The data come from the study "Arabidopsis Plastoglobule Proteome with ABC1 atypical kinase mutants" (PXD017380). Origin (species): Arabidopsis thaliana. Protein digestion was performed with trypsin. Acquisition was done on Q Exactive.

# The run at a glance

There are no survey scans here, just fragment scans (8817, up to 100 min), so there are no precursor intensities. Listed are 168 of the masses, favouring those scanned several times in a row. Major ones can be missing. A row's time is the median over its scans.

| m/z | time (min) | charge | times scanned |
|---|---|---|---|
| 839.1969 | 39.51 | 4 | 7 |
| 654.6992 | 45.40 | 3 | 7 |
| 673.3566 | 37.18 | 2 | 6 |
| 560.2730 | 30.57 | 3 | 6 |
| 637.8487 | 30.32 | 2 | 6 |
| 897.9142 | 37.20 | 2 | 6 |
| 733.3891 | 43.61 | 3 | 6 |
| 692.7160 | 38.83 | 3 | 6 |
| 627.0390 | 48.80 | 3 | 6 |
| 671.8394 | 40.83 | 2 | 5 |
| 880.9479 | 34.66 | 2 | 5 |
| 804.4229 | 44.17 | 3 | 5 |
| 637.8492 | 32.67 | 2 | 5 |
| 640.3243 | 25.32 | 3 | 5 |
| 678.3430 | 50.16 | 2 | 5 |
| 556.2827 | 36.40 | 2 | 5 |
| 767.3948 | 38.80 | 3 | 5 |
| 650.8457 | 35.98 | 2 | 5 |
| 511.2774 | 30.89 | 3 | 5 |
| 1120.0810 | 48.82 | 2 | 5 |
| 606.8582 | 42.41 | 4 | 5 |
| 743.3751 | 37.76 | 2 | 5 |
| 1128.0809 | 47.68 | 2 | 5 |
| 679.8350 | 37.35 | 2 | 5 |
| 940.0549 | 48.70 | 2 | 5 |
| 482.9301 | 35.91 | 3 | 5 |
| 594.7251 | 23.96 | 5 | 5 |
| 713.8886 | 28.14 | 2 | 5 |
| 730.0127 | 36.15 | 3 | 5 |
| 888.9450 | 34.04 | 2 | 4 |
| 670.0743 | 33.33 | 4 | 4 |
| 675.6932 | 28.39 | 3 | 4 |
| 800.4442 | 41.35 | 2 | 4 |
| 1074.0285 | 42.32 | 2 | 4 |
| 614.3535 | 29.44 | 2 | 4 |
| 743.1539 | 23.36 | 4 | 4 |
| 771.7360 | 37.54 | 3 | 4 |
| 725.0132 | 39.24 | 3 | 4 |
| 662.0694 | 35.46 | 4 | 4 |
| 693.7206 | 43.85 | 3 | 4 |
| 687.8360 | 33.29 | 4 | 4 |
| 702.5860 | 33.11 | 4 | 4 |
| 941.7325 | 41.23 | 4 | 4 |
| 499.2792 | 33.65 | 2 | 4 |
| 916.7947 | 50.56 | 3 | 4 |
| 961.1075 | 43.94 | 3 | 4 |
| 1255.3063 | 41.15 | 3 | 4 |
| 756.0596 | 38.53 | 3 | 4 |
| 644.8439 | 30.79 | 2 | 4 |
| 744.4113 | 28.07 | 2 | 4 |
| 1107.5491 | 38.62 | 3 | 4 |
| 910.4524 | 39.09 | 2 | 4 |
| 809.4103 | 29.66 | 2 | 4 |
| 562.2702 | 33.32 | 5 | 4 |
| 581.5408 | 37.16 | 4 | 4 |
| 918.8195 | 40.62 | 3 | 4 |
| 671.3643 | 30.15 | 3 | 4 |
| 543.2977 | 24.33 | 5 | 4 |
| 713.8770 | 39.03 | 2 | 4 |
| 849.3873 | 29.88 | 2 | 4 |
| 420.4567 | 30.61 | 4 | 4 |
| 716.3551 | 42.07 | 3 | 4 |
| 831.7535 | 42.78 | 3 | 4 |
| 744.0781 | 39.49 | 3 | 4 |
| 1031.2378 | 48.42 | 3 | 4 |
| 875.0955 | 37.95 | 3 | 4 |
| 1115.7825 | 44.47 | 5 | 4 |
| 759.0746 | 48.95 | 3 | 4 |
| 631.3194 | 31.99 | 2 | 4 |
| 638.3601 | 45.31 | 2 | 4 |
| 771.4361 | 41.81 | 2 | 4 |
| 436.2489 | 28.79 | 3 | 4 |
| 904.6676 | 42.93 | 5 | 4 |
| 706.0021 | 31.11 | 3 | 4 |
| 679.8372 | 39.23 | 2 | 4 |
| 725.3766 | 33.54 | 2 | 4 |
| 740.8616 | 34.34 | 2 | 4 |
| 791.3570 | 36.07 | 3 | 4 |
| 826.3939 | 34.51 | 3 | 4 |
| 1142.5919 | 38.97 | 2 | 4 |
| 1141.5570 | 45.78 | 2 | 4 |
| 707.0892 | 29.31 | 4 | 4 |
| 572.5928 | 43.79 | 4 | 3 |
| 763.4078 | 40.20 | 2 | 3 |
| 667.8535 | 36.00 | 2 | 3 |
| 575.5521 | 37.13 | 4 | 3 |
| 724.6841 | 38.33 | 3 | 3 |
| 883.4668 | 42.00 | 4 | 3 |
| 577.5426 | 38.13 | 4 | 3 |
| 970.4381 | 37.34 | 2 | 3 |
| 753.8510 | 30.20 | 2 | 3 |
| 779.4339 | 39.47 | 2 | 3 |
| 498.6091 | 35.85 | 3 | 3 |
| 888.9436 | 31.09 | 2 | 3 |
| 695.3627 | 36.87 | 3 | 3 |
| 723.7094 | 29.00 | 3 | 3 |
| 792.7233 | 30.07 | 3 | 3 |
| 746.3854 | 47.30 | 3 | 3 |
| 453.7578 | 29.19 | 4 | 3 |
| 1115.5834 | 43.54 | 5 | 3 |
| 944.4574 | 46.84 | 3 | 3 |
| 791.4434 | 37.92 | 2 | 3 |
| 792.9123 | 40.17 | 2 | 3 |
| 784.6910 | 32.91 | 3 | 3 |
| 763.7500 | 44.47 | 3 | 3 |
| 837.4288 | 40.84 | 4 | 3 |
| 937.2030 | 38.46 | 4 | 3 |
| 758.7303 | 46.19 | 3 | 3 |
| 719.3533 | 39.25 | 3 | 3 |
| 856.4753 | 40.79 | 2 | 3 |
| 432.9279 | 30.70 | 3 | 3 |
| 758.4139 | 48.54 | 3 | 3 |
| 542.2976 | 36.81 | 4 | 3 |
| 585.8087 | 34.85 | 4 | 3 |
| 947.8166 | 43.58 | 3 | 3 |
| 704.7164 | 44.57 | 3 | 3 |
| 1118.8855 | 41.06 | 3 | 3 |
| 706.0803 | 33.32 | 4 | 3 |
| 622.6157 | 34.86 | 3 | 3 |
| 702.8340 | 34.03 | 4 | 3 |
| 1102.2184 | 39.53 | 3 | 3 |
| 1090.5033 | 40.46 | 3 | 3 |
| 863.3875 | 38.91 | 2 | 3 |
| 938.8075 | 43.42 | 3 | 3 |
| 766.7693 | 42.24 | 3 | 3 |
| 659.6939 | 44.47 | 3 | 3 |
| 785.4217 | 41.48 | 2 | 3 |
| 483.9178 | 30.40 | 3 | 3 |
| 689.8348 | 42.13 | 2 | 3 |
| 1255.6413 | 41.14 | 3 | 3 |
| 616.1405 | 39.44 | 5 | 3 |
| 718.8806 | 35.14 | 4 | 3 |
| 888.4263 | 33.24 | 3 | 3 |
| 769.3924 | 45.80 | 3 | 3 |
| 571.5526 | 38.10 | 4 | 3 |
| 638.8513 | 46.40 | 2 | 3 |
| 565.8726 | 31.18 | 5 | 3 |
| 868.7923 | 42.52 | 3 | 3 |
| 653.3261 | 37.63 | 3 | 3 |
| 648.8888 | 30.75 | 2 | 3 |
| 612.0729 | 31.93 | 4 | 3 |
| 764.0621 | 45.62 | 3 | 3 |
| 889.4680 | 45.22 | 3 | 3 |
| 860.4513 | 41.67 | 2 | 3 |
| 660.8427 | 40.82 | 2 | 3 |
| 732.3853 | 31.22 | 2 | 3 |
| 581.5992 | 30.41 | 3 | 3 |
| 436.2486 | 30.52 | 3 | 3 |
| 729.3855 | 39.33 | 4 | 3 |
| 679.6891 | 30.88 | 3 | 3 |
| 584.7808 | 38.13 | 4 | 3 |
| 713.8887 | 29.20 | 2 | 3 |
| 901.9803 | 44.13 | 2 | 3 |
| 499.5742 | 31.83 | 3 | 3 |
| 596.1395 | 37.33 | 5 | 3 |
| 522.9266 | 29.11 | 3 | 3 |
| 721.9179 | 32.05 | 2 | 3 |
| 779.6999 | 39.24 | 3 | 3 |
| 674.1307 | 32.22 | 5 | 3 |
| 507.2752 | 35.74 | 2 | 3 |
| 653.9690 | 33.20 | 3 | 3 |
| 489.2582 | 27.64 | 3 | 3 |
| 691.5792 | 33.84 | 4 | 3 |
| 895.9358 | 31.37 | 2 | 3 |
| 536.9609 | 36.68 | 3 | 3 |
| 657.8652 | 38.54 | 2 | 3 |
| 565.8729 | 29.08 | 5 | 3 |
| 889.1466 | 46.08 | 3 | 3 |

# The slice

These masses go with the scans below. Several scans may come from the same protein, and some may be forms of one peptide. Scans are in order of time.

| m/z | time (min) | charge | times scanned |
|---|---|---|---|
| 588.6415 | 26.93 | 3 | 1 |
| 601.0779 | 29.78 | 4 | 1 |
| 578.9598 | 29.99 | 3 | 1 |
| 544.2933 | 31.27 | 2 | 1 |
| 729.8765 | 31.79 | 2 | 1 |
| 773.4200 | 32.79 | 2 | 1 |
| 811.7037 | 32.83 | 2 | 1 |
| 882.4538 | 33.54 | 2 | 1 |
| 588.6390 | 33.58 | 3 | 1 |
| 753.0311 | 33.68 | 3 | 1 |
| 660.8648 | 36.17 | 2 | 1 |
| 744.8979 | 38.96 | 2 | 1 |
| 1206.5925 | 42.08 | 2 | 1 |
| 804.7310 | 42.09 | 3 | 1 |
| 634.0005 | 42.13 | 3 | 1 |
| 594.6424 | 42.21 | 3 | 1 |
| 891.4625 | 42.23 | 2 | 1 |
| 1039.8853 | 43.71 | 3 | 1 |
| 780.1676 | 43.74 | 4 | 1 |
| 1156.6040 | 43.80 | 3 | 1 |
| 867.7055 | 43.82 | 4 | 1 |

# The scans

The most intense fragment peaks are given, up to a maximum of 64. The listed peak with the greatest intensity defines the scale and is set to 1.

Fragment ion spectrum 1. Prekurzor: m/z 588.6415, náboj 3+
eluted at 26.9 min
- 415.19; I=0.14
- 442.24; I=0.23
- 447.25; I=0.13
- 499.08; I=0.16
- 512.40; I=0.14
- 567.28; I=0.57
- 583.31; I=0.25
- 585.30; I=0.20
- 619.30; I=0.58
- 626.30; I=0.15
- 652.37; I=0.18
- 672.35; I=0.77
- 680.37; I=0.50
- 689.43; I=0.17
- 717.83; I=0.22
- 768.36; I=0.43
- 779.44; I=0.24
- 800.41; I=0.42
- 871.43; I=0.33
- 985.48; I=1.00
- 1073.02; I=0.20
Rank 1: PGDSPIIVNAQSSSVHR, 0.90
Peak assignments:
- 415.19; I=0.14 ?
- 442.24; I=0.23 ?
- 447.25; I=0.13 ?
- 499.08; I=0.16 ?
- 512.40; I=0.14 ?
- 567.28; I=0.57 b6
- 583.31; I=0.25 ?
- 585.30; I=0.20 y5
- 619.30; I=0.58 ?
- 626.30; I=0.15 ?
- 652.37; I=0.18 a7
- 672.35; I=0.77 y6
- 680.37; I=0.50 b7
- 689.43; I=0.17 ?
- 717.83; I=0.22 ?
- 768.36; I=0.43 ?
- 779.44; I=0.24 b8
- 800.41; I=0.42 y7
- 871.43; I=0.33 y8
- 985.48; I=1.00 y9
- 1073.02; I=0.20 ?

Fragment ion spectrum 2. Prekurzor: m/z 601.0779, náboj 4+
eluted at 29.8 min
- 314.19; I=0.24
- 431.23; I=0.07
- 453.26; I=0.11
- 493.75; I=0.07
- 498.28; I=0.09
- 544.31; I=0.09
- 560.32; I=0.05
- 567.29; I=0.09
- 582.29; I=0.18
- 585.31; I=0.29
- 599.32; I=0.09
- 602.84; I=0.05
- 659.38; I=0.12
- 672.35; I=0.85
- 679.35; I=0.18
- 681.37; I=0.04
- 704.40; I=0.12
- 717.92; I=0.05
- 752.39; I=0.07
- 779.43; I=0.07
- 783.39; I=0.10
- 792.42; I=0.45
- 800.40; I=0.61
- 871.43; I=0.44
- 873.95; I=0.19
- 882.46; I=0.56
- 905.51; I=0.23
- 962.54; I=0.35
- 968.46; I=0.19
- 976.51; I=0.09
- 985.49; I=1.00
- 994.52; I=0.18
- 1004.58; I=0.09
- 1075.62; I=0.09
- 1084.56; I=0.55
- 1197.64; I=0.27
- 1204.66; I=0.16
Compared with scan 1, this peptide measures about 637.38 Da heavier. Shared peaks include that scan's y5, y6, y7, y8 and y9. Shifted by that mass: scan 1's b6 to 1204.66 (b12 here).
Rank 1: LEAVPKPGDSPIIVNAQSSSVHR, 0.90
Peak assignments:
- 314.19; I=0.24 ?
- 431.23; I=0.07 ?
- 453.26; I=0.11 ?
- 493.75; I=0.07 ?
- 498.28; I=0.09 y4
- 544.31; I=0.09 ?
- 560.32; I=0.05 ?
- 567.29; I=0.09 ?
- 582.29; I=0.18 internal PKPGDS
- 585.31; I=0.29 y5
- 599.32; I=0.09 y11 2+
- 602.84; I=0.05 b12 2+
- 659.38; I=0.12 b13 2+
- 672.35; I=0.85 y6
- 679.35; I=0.18 ?
- 681.37; I=0.04 ?
- 704.40; I=0.12 y13 2+
- 717.92; I=0.05 ?
- 752.39; I=0.07 ?
- 779.43; I=0.07 ?
- 783.39; I=0.10 y7-NH3
- 792.42; I=0.45 ?
- 800.40; I=0.61 y7
- 871.43; I=0.44 y8
- 873.95; I=0.19 y17-NH3 2+
- 882.46; I=0.56 y17 2+
- 905.51; I=0.23 ?
- 962.54; I=0.35 ?
- 968.46; I=0.19 y9-NH3
- 976.51; I=0.09 b10-H2O
- 985.49; I=1.00 y9
- 994.52; I=0.18 b10
- 1004.58; I=0.09 ?
- 1075.62; I=0.09 ?
- 1084.56; I=0.55 y10
- 1197.64; I=0.27 y11
- 1204.66; I=0.16 b12

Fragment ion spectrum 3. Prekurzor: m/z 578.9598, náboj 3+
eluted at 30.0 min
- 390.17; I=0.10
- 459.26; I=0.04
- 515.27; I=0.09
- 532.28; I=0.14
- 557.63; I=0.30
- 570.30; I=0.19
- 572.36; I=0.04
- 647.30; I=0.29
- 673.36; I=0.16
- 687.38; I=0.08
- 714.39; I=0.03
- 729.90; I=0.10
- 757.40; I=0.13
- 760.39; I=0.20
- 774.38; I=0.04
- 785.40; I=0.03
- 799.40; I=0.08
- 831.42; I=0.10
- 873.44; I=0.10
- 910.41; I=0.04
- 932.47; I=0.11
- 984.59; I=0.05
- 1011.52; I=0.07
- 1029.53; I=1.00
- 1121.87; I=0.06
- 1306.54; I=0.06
Rank 1: M[+15.9949]EITSKPTALDELDR, 0.99
Peak assignments:
- 390.17; I=0.10 b3
- 459.26; I=0.04 ?
- 515.27; I=0.09 y9 2+
- 532.28; I=0.14 y4
- 557.63; I=0.30 ?
- 570.30; I=0.19 ?
- 572.36; I=0.04 ?
- 647.30; I=0.29 y5
- 673.36; I=0.16 y12 2+
- 687.38; I=0.08 ?
- 714.39; I=0.03 ?
- 729.90; I=0.10 y13 2+
- 757.40; I=0.13 ?
- 760.39; I=0.20 y6
- 774.38; I=0.04 ?
- 785.40; I=0.03 ?
- 799.40; I=0.08 ?
- 831.42; I=0.10 y7
- 873.44; I=0.10 ?
- 910.41; I=0.04 ?
- 932.47; I=0.11 y8
- 984.59; I=0.05 ?
- 1011.52; I=0.07 y9-H2O
- 1029.53; I=1.00 y9
- 1121.87; I=0.06 ?
- 1306.54; I=0.06 ?

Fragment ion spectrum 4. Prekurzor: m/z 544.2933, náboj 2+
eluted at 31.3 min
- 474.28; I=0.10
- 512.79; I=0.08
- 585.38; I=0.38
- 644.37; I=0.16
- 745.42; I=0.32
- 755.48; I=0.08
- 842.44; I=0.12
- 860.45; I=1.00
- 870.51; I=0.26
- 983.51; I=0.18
Rank 1: NIDTGLGLER, 0.90
Peak assignments:
- 474.28; I=0.10 y4
- 512.79; I=0.08 ?
- 585.38; I=0.38 ?
- 644.37; I=0.16 y6
- 745.42; I=0.32 y7
- 755.48; I=0.08 ?
- 842.44; I=0.12 y8-H2O
- 860.45; I=1.00 y8
- 870.51; I=0.26 ?
- 983.51; I=0.18 ?

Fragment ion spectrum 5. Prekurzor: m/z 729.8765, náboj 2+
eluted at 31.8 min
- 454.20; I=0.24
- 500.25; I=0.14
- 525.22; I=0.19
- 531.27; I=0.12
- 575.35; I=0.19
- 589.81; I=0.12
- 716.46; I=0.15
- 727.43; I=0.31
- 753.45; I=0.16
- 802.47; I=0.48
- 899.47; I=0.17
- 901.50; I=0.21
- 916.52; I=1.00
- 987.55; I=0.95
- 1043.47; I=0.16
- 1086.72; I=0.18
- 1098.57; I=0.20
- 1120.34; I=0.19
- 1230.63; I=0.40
Rank 1: EVDQANGGIESVIK, 0.90
Peak assignments:
- 454.20; I=0.24 ?
- 500.25; I=0.14 ?
- 525.22; I=0.19 ?
- 531.27; I=0.12 ?
- 575.35; I=0.19 ?
- 589.81; I=0.12 ?
- 716.46; I=0.15 ?
- 727.43; I=0.31 y7-H2O
- 753.45; I=0.16 ?
- 802.47; I=0.48 y8
- 899.47; I=0.17 ?
- 901.50; I=0.21 ?
- 916.52; I=1.00 y9
- 987.55; I=0.95 y10
- 1043.47; I=0.16 ?
- 1086.72; I=0.18 ?
- 1098.57; I=0.20 y11-NH3
- 1120.34; I=0.19 ?
- 1230.63; I=0.40 y12

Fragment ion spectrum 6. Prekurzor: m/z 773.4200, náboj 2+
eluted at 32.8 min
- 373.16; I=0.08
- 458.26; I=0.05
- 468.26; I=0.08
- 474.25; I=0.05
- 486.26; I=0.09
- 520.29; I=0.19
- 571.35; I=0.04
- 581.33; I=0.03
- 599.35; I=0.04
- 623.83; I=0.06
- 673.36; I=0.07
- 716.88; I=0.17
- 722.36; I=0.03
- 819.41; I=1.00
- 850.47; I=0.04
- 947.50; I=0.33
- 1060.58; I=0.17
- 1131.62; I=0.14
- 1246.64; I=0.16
Rank 1: ISVDALKPSDTFPR, 0.99
Peak assignments:
- 373.16; I=0.08 ?
- 458.26; I=0.05 a5
- 468.26; I=0.08 ?
- 474.25; I=0.05 y8 2+
- 486.26; I=0.09 b5
- 520.29; I=0.19 y4
- 571.35; I=0.04 a6
- 581.33; I=0.03 b6-H2O
- 599.35; I=0.04 b6
- 623.83; I=0.06 y11 2+
- 673.36; I=0.07 y12 2+
- 716.88; I=0.17 y13 2+
- 722.36; I=0.03 y6
- 819.41; I=1.00 y7
- 850.47; I=0.04 ?
- 947.50; I=0.33 y8
- 1060.58; I=0.17 y9
- 1131.62; I=0.14 y10
- 1246.64; I=0.16 y11

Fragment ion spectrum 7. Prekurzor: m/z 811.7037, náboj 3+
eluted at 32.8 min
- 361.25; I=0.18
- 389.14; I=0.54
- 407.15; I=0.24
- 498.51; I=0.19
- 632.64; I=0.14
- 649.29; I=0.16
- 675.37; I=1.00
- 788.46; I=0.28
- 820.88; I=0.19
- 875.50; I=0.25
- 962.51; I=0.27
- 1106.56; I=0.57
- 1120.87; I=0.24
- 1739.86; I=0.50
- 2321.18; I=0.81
Rank 1: EYNLEGSDTESTGSSSIGEQITK via the M+1 peak, 0.80; EYN[+0.9840]LEGSDTESTGSSSIGEQITK, 0.10
A deamidated peptide is hard to tell from a heavier isotope of the unmodified one.
Peak assignments (best match):
- 361.25; I=0.18 y3
- 389.14; I=0.54 ?
- 407.15; I=0.24 b3
- 498.51; I=0.19 ?
- 632.64; I=0.14 ?
- 649.29; I=0.16 b5
- 675.37; I=1.00 y6
- 788.46; I=0.28 y7
- 820.88; I=0.19 ?
- 875.50; I=0.25 y8
- 962.51; I=0.27 y9
- 1106.56; I=0.57 y11
- 1120.87; I=0.24 ?
- 1739.86; I=0.50 ?
- 2321.18; I=0.81 ?

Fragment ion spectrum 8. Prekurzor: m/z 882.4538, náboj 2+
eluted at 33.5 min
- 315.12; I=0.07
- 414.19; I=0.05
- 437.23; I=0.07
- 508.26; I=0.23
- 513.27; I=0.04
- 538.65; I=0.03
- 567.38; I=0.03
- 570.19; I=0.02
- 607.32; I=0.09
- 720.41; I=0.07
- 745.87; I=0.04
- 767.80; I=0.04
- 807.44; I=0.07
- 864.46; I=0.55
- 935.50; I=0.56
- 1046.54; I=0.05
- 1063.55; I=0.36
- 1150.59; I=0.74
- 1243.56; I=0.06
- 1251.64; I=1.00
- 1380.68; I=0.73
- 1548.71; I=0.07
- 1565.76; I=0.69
Rank 1: VVGQETSQAGSLVAFDR, 0.99
Peak assignments:
- 315.12; I=0.07 ?
- 414.19; I=0.05 ?
- 437.23; I=0.07 ?
- 508.26; I=0.23 y4
- 513.27; I=0.04 b5
- 538.65; I=0.03 ?
- 567.38; I=0.03 ?
- 570.19; I=0.02 ?
- 607.32; I=0.09 y5
- 720.41; I=0.07 y6
- 745.87; I=0.04 y14-H2O 2+
- 767.80; I=0.04 ?
- 807.44; I=0.07 y7
- 864.46; I=0.55 y8
- 935.50; I=0.56 y9
- 1046.54; I=0.05 y10-NH3
- 1063.55; I=0.36 y10
- 1150.59; I=0.74 y11
- 1243.56; I=0.06 ?
- 1251.64; I=1.00 y12
- 1380.68; I=0.73 y13
- 1548.71; I=0.07 ?
- 1565.76; I=0.69 y15

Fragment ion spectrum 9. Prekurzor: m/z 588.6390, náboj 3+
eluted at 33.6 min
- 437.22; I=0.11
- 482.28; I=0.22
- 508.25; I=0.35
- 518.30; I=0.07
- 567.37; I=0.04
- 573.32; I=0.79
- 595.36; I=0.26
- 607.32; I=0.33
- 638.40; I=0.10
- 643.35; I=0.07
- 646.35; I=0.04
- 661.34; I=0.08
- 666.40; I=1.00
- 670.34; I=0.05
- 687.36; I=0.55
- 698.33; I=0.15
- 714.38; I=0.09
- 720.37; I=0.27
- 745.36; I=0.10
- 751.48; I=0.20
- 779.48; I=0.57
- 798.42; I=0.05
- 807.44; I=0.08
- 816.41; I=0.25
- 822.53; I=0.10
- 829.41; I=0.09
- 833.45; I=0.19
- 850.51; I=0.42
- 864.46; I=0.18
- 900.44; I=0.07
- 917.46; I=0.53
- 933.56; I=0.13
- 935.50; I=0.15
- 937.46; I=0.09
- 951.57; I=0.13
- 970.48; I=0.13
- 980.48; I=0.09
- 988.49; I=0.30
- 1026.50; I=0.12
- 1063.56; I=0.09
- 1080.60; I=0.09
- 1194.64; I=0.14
The same neutral mass as scan 8, in a different charge state and at about the same time. The peaks in common include scan 8's y4, y5, y7, y8, y9 and y10.
Rank 1: VVGQETSQAGSLVAFDR, 0.90
Peak assignments:
- 437.22; I=0.11 y3
- 482.28; I=0.22 ?
- 508.25; I=0.35 y4
- 518.30; I=0.07 ?
- 567.37; I=0.04 ?
- 573.32; I=0.79 ?
- 595.36; I=0.26 ?
- 607.32; I=0.33 y5
- 638.40; I=0.10 ?
- 643.35; I=0.07 ?
- 646.35; I=0.04 ?
- 661.34; I=0.08 ?
- 666.40; I=1.00 ?
- 670.34; I=0.05 ?
- 687.36; I=0.55 ?
- 698.33; I=0.15 ?
- 714.38; I=0.09 ?
- 720.37; I=0.27 ?
- 745.36; I=0.10 ?
- 751.48; I=0.20 ?
- 779.48; I=0.57 ?
- 798.42; I=0.05 ?
- 807.44; I=0.08 y7
- 816.41; I=0.25 ?
- 822.53; I=0.10 ?
- 829.41; I=0.09 b8
- 833.45; I=0.19 ?
- 850.51; I=0.42 ?
- 864.46; I=0.18 y8
- 900.44; I=0.07 b9
- 917.46; I=0.53 ?
- 933.56; I=0.13 ?
- 935.50; I=0.15 y9
- 937.46; I=0.09 ?
- 951.57; I=0.13 ?
- 970.48; I=0.13 ?
- 980.48; I=0.09 ?
- 988.49; I=0.30 ?
- 1026.50; I=0.12 b11-H2O
- 1063.56; I=0.09 y10
- 1080.60; I=0.09 ?
- 1194.64; I=0.14 ?

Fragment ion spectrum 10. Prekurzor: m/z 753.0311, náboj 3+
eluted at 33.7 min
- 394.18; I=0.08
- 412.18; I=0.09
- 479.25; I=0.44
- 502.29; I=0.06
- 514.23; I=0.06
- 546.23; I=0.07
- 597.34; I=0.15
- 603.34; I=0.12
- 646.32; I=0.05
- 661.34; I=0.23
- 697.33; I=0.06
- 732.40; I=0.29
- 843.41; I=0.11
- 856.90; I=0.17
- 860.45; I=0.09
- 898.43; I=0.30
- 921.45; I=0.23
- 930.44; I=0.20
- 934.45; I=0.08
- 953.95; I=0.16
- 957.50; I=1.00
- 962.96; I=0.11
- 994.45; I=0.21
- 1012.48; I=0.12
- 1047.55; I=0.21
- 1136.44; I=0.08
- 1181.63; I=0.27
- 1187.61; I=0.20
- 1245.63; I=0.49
Rank 1: FTYISSNQEETPQETVIDR, 0.90
Peak assignments:
- 394.18; I=0.08 b3-H2O
- 412.18; I=0.09 b3
- 479.25; I=0.44 y8 2+
- 502.29; I=0.06 y4
- 514.23; I=0.06 ?
- 546.23; I=0.07 ?
- 597.34; I=0.15 ?
- 603.34; I=0.12 y5
- 646.32; I=0.05 ?
- 661.34; I=0.23 ?
- 697.33; I=0.06 ?
- 732.40; I=0.29 y6
- 843.41; I=0.11 y7-NH3
- 856.90; I=0.17 ?
- 860.45; I=0.09 y7
- 898.43; I=0.30 ?
- 921.45; I=0.23 ?
- 930.44; I=0.20 ?
- 934.45; I=0.08 ?
- 953.95; I=0.16 ?
- 957.50; I=1.00 y8
- 962.96; I=0.11 ?
- 994.45; I=0.21 ?
- 1012.48; I=0.12 ?
- 1047.55; I=0.21 ?
- 1136.44; I=0.08 ?
- 1181.63; I=0.27 ?
- 1187.61; I=0.20 y10
- 1245.63; I=0.49 ?

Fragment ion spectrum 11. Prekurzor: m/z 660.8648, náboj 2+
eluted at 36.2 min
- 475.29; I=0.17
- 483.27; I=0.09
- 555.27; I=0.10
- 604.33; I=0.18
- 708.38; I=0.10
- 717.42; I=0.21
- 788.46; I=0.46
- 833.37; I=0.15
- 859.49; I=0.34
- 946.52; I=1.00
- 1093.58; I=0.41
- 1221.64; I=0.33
Rank 1: VGAFSAALETINK, 0.99
Peak assignments:
- 475.29; I=0.17 y4
- 483.27; I=0.09 ?
- 555.27; I=0.10 ?
- 604.33; I=0.18 y5
- 708.38; I=0.10 ?
- 717.42; I=0.21 y6
- 788.46; I=0.46 y7
- 833.37; I=0.15 ?
- 859.49; I=0.34 y8
- 946.52; I=1.00 y9
- 1093.58; I=0.41 y10
- 1221.64; I=0.33 y12

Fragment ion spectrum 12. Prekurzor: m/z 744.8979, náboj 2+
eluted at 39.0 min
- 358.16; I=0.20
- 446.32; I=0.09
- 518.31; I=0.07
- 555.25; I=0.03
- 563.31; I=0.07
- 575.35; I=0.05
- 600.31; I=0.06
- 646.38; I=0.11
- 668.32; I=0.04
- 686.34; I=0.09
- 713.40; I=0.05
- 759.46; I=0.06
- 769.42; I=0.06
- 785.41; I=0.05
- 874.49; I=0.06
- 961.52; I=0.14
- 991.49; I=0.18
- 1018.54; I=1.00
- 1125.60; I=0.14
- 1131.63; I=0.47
Rank 1: EEVLGSDIAEIVSK, 0.99
Peak assignments:
- 358.16; I=0.20 b3
- 446.32; I=0.09 ?
- 518.31; I=0.07 ?
- 555.25; I=0.03 ?
- 563.31; I=0.07 ?
- 575.35; I=0.05 y5
- 600.31; I=0.06 ?
- 646.38; I=0.11 y6
- 668.32; I=0.04 ?
- 686.34; I=0.09 ?
- 713.40; I=0.05 ?
- 759.46; I=0.06 y7
- 769.42; I=0.06 ?
- 785.41; I=0.05 ?
- 874.49; I=0.06 y8
- 961.52; I=0.14 y9
- 991.49; I=0.18 ?
- 1018.54; I=1.00 y10
- 1125.60; I=0.14 ?
- 1131.63; I=0.47 y11

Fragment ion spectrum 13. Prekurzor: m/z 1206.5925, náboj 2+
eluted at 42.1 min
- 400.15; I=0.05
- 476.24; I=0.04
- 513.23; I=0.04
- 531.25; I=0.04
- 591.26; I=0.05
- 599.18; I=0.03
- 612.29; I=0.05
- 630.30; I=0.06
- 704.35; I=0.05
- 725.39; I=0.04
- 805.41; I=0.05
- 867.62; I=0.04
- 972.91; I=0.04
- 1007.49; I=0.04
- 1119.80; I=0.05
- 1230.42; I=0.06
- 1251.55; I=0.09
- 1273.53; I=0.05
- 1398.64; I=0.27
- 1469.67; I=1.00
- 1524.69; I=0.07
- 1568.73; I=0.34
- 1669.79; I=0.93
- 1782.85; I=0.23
Rank 1: LVDSNTITVAFDETTTLDDVDK, 0.90
Peak assignments:
- 400.15; I=0.05 ?
- 476.24; I=0.04 y4
- 513.23; I=0.04 ?
- 531.25; I=0.04 ?
- 591.26; I=0.05 y5
- 599.18; I=0.03 ?
- 612.29; I=0.05 b6-H2O
- 630.30; I=0.06 b6
- 704.35; I=0.05 y6
- 725.39; I=0.04 b7-H2O
- 805.41; I=0.05 ?
- 867.62; I=0.04 ?
- 972.91; I=0.04 ?
- 1007.49; I=0.04 y9
- 1119.80; I=0.05 ?
- 1230.42; I=0.06 ?
- 1251.55; I=0.09 y11
- 1273.53; I=0.05 ?
- 1398.64; I=0.27 y12
- 1469.67; I=1.00 y13
- 1524.69; I=0.07 ?
- 1568.73; I=0.34 y14
- 1669.79; I=0.93 y15
- 1782.85; I=0.23 y16

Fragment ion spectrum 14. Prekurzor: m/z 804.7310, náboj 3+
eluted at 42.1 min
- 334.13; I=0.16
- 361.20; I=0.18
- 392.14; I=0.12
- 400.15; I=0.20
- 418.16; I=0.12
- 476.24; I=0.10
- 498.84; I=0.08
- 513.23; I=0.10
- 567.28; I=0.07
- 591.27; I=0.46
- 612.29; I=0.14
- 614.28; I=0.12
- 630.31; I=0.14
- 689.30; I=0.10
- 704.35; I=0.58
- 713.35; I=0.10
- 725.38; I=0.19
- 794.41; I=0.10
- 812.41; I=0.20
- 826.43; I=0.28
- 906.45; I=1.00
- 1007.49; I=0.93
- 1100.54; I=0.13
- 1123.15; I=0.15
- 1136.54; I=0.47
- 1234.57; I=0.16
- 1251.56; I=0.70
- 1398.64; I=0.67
Same neutral mass as scan 13, at another charge and at about the same time. The peaks in common include that scan's b6, y4, y5, y6, y9, y11 and y12.
Rank 1: LVDSNTITVAFDETTTLDDVDK, 0.90
Peak assignments:
- 334.13; I=0.16 ?
- 361.20; I=0.18 ?
- 392.14; I=0.12 ?
- 400.15; I=0.20 ?
- 418.16; I=0.12 internal DSNT
- 476.24; I=0.10 y4
- 498.84; I=0.08 ?
- 513.23; I=0.10 ?
- 567.28; I=0.07 ?
- 591.27; I=0.46 y5
- 612.29; I=0.14 ?
- 614.28; I=0.12 ?
- 630.31; I=0.14 b6
- 689.30; I=0.10 ?
- 704.35; I=0.58 y6
- 713.35; I=0.10 ?
- 725.38; I=0.19 b7-H2O
- 794.41; I=0.10 ?
- 812.41; I=0.20 ?
- 826.43; I=0.28 b8-H2O
- 906.45; I=1.00 y8
- 1007.49; I=0.93 y9
- 1100.54; I=0.13 ?
- 1123.15; I=0.15 ?
- 1136.54; I=0.47 y10
- 1234.57; I=0.16 ?
- 1251.56; I=0.70 y11
- 1398.64; I=0.67 y12

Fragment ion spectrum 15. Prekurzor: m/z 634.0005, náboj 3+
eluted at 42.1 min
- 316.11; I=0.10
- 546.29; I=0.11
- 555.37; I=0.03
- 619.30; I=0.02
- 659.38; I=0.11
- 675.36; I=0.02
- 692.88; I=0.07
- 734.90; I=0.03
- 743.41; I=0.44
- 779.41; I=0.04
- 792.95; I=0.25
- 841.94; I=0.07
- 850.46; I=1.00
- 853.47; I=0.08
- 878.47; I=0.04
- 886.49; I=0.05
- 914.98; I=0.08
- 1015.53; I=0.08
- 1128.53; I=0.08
Rank 1: AEDVTNRVENLLEELR, 0.99
Peak assignments:
- 316.11; I=0.10 b3
- 546.29; I=0.11 y4
- 555.37; I=0.03 ?
- 619.30; I=0.02 ?
- 659.38; I=0.11 y5
- 675.36; I=0.02 ?
- 692.88; I=0.07 y11 2+
- 734.90; I=0.03 y12-NH3 2+
- 743.41; I=0.44 y12 2+
- 779.41; I=0.04 ?
- 792.95; I=0.25 y13 2+
- 841.94; I=0.07 y14-NH3 2+
- 850.46; I=1.00 y14 2+
- 853.47; I=0.08 ?
- 878.47; I=0.04 ?
- 886.49; I=0.05 y7
- 914.98; I=0.08 y15 2+
- 1015.53; I=0.08 y8
- 1128.53; I=0.08 b10

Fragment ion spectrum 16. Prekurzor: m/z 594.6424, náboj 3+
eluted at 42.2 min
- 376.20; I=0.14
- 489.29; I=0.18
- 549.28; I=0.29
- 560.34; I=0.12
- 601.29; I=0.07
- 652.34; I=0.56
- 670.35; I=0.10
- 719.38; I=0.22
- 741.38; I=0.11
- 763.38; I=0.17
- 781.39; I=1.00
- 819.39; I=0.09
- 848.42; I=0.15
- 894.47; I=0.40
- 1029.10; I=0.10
Rank 1: IEAVAGEAFIEYINSR, 0.90
Peak assignments:
- 376.20; I=0.14 y3
- 489.29; I=0.18 y4
- 549.28; I=0.29 ?
- 560.34; I=0.12 ?
- 601.29; I=0.07 ?
- 652.34; I=0.56 y5
- 670.35; I=0.10 b7
- 719.38; I=0.22 ?
- 741.38; I=0.11 b8
- 763.38; I=0.17 y6-H2O
- 781.39; I=1.00 y6
- 819.39; I=0.09 ?
- 848.42; I=0.15 ?
- 894.47; I=0.40 y7
- 1029.10; I=0.10 ?

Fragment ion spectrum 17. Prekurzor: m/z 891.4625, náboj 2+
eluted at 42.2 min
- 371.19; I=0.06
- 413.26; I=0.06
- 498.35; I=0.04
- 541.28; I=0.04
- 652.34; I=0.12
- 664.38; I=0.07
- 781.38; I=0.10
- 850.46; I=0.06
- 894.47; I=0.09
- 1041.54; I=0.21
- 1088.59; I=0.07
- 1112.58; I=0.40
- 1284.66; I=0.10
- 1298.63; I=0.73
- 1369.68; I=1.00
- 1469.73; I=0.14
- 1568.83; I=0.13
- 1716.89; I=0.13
The same neutral mass as scan 16, in a different charge state and at about the same time. The peaks in common include that scan's y5, y6 and y7.
Rank 1: IEAVAGEAFIEYINSR, 0.90
Peak assignments:
- 371.19; I=0.06 ?
- 413.26; I=0.06 ?
- 498.35; I=0.04 ?
- 541.28; I=0.04 ?
- 652.34; I=0.12 y5
- 664.38; I=0.07 ?
- 781.38; I=0.10 y6
- 850.46; I=0.06 ?
- 894.47; I=0.09 y7
- 1041.54; I=0.21 y8
- 1088.59; I=0.07 ?
- 1112.58; I=0.40 y9
- 1284.66; I=0.10 ?
- 1298.63; I=0.73 y11
- 1369.68; I=1.00 y12
- 1469.73; I=0.14 ?
- 1568.83; I=0.13 ?
- 1716.89; I=0.13 ?

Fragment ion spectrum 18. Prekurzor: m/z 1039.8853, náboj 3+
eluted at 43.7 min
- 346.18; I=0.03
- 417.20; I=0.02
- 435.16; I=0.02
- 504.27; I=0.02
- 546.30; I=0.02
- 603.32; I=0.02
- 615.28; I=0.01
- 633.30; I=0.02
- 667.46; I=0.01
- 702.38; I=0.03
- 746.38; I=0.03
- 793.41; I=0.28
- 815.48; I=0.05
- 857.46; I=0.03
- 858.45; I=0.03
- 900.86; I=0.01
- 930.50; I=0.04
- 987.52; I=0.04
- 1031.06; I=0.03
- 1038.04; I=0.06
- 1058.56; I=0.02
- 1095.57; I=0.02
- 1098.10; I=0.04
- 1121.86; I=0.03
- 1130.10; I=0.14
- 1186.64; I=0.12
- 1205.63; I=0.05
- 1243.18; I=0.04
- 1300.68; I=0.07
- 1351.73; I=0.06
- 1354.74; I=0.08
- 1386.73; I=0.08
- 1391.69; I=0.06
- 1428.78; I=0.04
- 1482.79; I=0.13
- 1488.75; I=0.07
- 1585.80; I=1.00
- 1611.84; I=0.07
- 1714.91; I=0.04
Rank 1: VVM[+15.9949]ATDLLALTM[+15.9949]LKPPGEFGADIVVGSGQR, 0.99
Peak assignments:
- 346.18; I=0.03 b3
- 417.20; I=0.02 ?
- 435.16; I=0.02 internal M[+15.9949]ATD
- 504.27; I=0.02 ?
- 546.30; I=0.02 ?
- 603.32; I=0.02 y6
- 615.28; I=0.01 b6-H2O
- 633.30; I=0.02 b6
- 667.46; I=0.01 ?
- 702.38; I=0.03 y7
- 746.38; I=0.03 b7
- 793.41; I=0.28 y16 2+
- 815.48; I=0.05 y8
- 857.46; I=0.03 y17 2+
- 858.45; I=0.03 ?
- 900.86; I=0.01 ?
- 930.50; I=0.04 b9
- 987.52; I=0.04 y19 2+
- 1031.06; I=0.03 ?
- 1038.04; I=0.06 y20 2+
- 1058.56; I=0.02 y11
- 1095.57; I=0.02 ?
- 1098.10; I=0.04 y22-CH4SO 2+
- 1121.86; I=0.03 ?
- 1130.10; I=0.14 y22 2+
- 1186.64; I=0.12 y23 2+
- 1205.63; I=0.05 y12
- 1243.18; I=0.04 y24 2+
- 1300.68; I=0.07 y25 2+
- 1351.73; I=0.06 ?
- 1354.74; I=0.08 y27-CH4SO 2+
- 1386.73; I=0.08 y27 2+
- 1391.69; I=0.06 y14
- 1428.78; I=0.04 ?
- 1482.79; I=0.13 ?
- 1488.75; I=0.07 y15
- 1585.80; I=1.00 y16
- 1611.84; I=0.07 ?
- 1714.91; I=0.04 ?

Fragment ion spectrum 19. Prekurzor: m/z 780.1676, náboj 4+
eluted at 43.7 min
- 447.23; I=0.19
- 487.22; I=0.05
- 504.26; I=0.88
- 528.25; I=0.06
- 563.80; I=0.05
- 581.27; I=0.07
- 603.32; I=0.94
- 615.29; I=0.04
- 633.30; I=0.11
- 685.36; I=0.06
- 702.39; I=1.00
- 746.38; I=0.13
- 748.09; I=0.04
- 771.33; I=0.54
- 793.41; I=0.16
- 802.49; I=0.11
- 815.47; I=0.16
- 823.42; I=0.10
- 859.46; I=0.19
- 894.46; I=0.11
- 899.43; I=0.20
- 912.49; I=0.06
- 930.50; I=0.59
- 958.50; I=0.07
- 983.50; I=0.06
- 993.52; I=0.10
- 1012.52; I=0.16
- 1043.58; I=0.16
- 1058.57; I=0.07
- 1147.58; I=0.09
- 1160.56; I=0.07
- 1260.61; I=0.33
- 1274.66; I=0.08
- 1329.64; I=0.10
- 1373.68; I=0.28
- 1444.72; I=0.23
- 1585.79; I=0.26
Same neutral mass as scan 18, in a different charge state and at about the same time. Recurring here: that scan's b7, b9, y6, y7, y8, y11, y16 and y16 2+.
Rank 1: VVM[+15.9949]ATDLLALTM[+15.9949]LKPPGEFGADIVVGSGQR, 0.90
Peak assignments:
- 447.23; I=0.19 y4
- 487.22; I=0.05 y5-NH3
- 504.26; I=0.88 y5
- 528.25; I=0.06 internal PPGEF
- 563.80; I=0.05 ?
- 581.27; I=0.07 ?
- 603.32; I=0.94 y6
- 615.29; I=0.04 ?
- 633.30; I=0.11 b6
- 685.36; I=0.06 y7-NH3
- 702.39; I=1.00 y7
- 746.38; I=0.13 b7
- 748.09; I=0.04 ?
- 771.33; I=0.54 ?
- 793.41; I=0.16 y16 2+
- 802.49; I=0.11 ?
- 815.47; I=0.16 y8
- 823.42; I=0.10 ?
- 859.46; I=0.19 b8
- 894.46; I=0.11 ?
- 899.43; I=0.20 ?
- 912.49; I=0.06 b9-H2O
- 930.50; I=0.59 b9
- 958.50; I=0.07 ?
- 983.50; I=0.06 ?
- 993.52; I=0.10 ?
- 1012.52; I=0.16 ?
- 1043.58; I=0.16 b10
- 1058.57; I=0.07 y11
- 1147.58; I=0.09 ?
- 1160.56; I=0.07 ?
- 1260.61; I=0.33 ?
- 1274.66; I=0.08 ?
- 1329.64; I=0.10 ?
- 1373.68; I=0.28 y14-H2O
- 1444.72; I=0.23 ?
- 1585.79; I=0.26 y16

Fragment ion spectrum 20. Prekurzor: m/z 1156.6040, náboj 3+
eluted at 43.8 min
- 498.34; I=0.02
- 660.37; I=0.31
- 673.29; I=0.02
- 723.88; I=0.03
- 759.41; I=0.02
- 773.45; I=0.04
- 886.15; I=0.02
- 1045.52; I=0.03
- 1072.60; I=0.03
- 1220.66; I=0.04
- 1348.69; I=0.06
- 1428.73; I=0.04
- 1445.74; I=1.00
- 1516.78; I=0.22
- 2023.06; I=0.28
Rank 1: LFEVFASGKPVQFTAESLAPEFNNAIPSSLTR, 0.60
Peak assignments:
- 498.34; I=0.02 ?
- 660.37; I=0.31 y6
- 673.29; I=0.02 internal PEFNNA
- 723.88; I=0.03 ?
- 759.41; I=0.02 ?
- 773.45; I=0.04 y7
- 886.15; I=0.02 ?
- 1045.52; I=0.03 ?
- 1072.60; I=0.03 ?
- 1220.66; I=0.04 ?
- 1348.69; I=0.06 y12
- 1428.73; I=0.04 y13-NH3
- 1445.74; I=1.00 y13
- 1516.78; I=0.22 y14
- 2023.06; I=0.28 b19

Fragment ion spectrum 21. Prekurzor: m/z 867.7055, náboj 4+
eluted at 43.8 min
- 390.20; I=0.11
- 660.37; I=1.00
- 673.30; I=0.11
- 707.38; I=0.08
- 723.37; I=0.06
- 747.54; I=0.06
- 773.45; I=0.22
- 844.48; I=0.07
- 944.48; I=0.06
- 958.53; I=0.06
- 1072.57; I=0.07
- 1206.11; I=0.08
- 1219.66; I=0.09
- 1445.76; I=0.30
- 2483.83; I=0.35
Rank 1: LFEVFASGKPVQFTAESLAPEFNNAIPSSLTR, 0.90
Peak assignments:
- 390.20; I=0.11 b3
- 660.37; I=1.00 y6
- 673.30; I=0.11 internal PEFNNA
- 707.38; I=0.08 b6
- 723.37; I=0.06 y13 2+
- 747.54; I=0.06 ?
- 773.45; I=0.22 y7
- 844.48; I=0.07 y8
- 944.48; I=0.06 ?
- 958.53; I=0.06 y9
- 1072.57; I=0.07 y10
- 1206.11; I=0.08 ?
- 1219.66; I=0.09 y11
- 1445.76; I=0.30 y13
- 2483.83; I=0.35 ?

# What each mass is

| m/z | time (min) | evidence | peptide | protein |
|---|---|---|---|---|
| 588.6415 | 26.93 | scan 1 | PGDSPIIVNAQSSSVHR | MIC60 |
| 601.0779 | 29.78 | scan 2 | LEAVPKPGDSPIIVNAQSSSVHR | MIC60 |
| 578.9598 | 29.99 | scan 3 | M[+15.9949]EITSKPTALDELDR | CLPB3 |
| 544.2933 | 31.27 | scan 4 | NIDTGLGLER | EMB86 |
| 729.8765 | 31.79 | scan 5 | EVDQANGGIESVIK | MIC60 |
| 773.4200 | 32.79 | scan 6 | ISVDALKPSDTFPR | GLDP2 |
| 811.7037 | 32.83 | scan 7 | EYNLEGSDTESTGSSSIGEQITK via the M+1 peak (uncertain) | MIC60 |
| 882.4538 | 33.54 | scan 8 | VVGQETSQAGSLVAFDR | EMB86 |
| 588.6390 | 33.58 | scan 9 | VVGQETSQAGSLVAFDR | EMB86 |
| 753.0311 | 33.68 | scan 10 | FTYISSNQEETPQETVIDR | MIC60 |
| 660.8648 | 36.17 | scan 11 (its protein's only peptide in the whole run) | VGAFSAALETINK | NUP93A (rests on one peptide) |
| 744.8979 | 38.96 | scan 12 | EEVLGSDIAEIVSK | CLPB3 |
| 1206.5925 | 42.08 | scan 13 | LVDSNTITVAFDETTTLDDVDK | GLDP2 |
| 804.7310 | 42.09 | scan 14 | LVDSNTITVAFDETTTLDDVDK | GLDP2 |
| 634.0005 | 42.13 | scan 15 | AEDVTNRVENLLEELR | EMB86 |
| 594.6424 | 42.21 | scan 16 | IEAVAGEAFIEYINSR | EMB86 |
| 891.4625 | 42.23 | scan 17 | IEAVAGEAFIEYINSR | EMB86 |
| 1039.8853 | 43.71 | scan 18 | VVM[+15.9949]ATDLLALTM[+15.9949]LKPPGEFGADIVVGSGQR | GLDP2 |
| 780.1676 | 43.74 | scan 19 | VVM[+15.9949]ATDLLALTM[+15.9949]LKPPGEFGADIVVGSGQR | GLDP2 |
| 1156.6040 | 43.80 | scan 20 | LFEVFASGKPVQFTAESLAPEFNNAIPSSLTR (uncertain) | GLDP2, if the peptide is right |
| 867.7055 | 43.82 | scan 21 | LFEVFASGKPVQFTAESLAPEFNNAIPSSLTR | GLDP2 |

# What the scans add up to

- Scans 1, 2, 5, 7 and 10: 5 peptides of MICOS complex subunit MIC60, mitochondrial (MIC60, Q9ASV5). These scans cover residues 173-191, 223-245, 280-302 and 576-589 of its 650 residues.
- Scans 3 and 12: 2 peptides of Chaperone protein ClpB3, chloroplastic (CLPB3, Q9LF37). These scans cover residues 479-493 and 609-622 of its 968 residues.
- Scans 4, 8, 9, 15, 16 and 17: 4 peptides of Alanine--tRNA ligase, chloroplastic/mitochondrial (EMB86, Q9FFC7). These scans cover residues 294-303, 668-684, 787-802 and 817-832 of its 978 residues.
- Scans 6, 13, 14, 18, 19 and 21: 4 peptides of Glycine dehydrogenase (decarboxylating) 2, mitochondrial (GLDP2, O80988). These scans cover residues 73-86, 316-345 and 488-541 of its 1044 residues. Scan 20 may belong here too.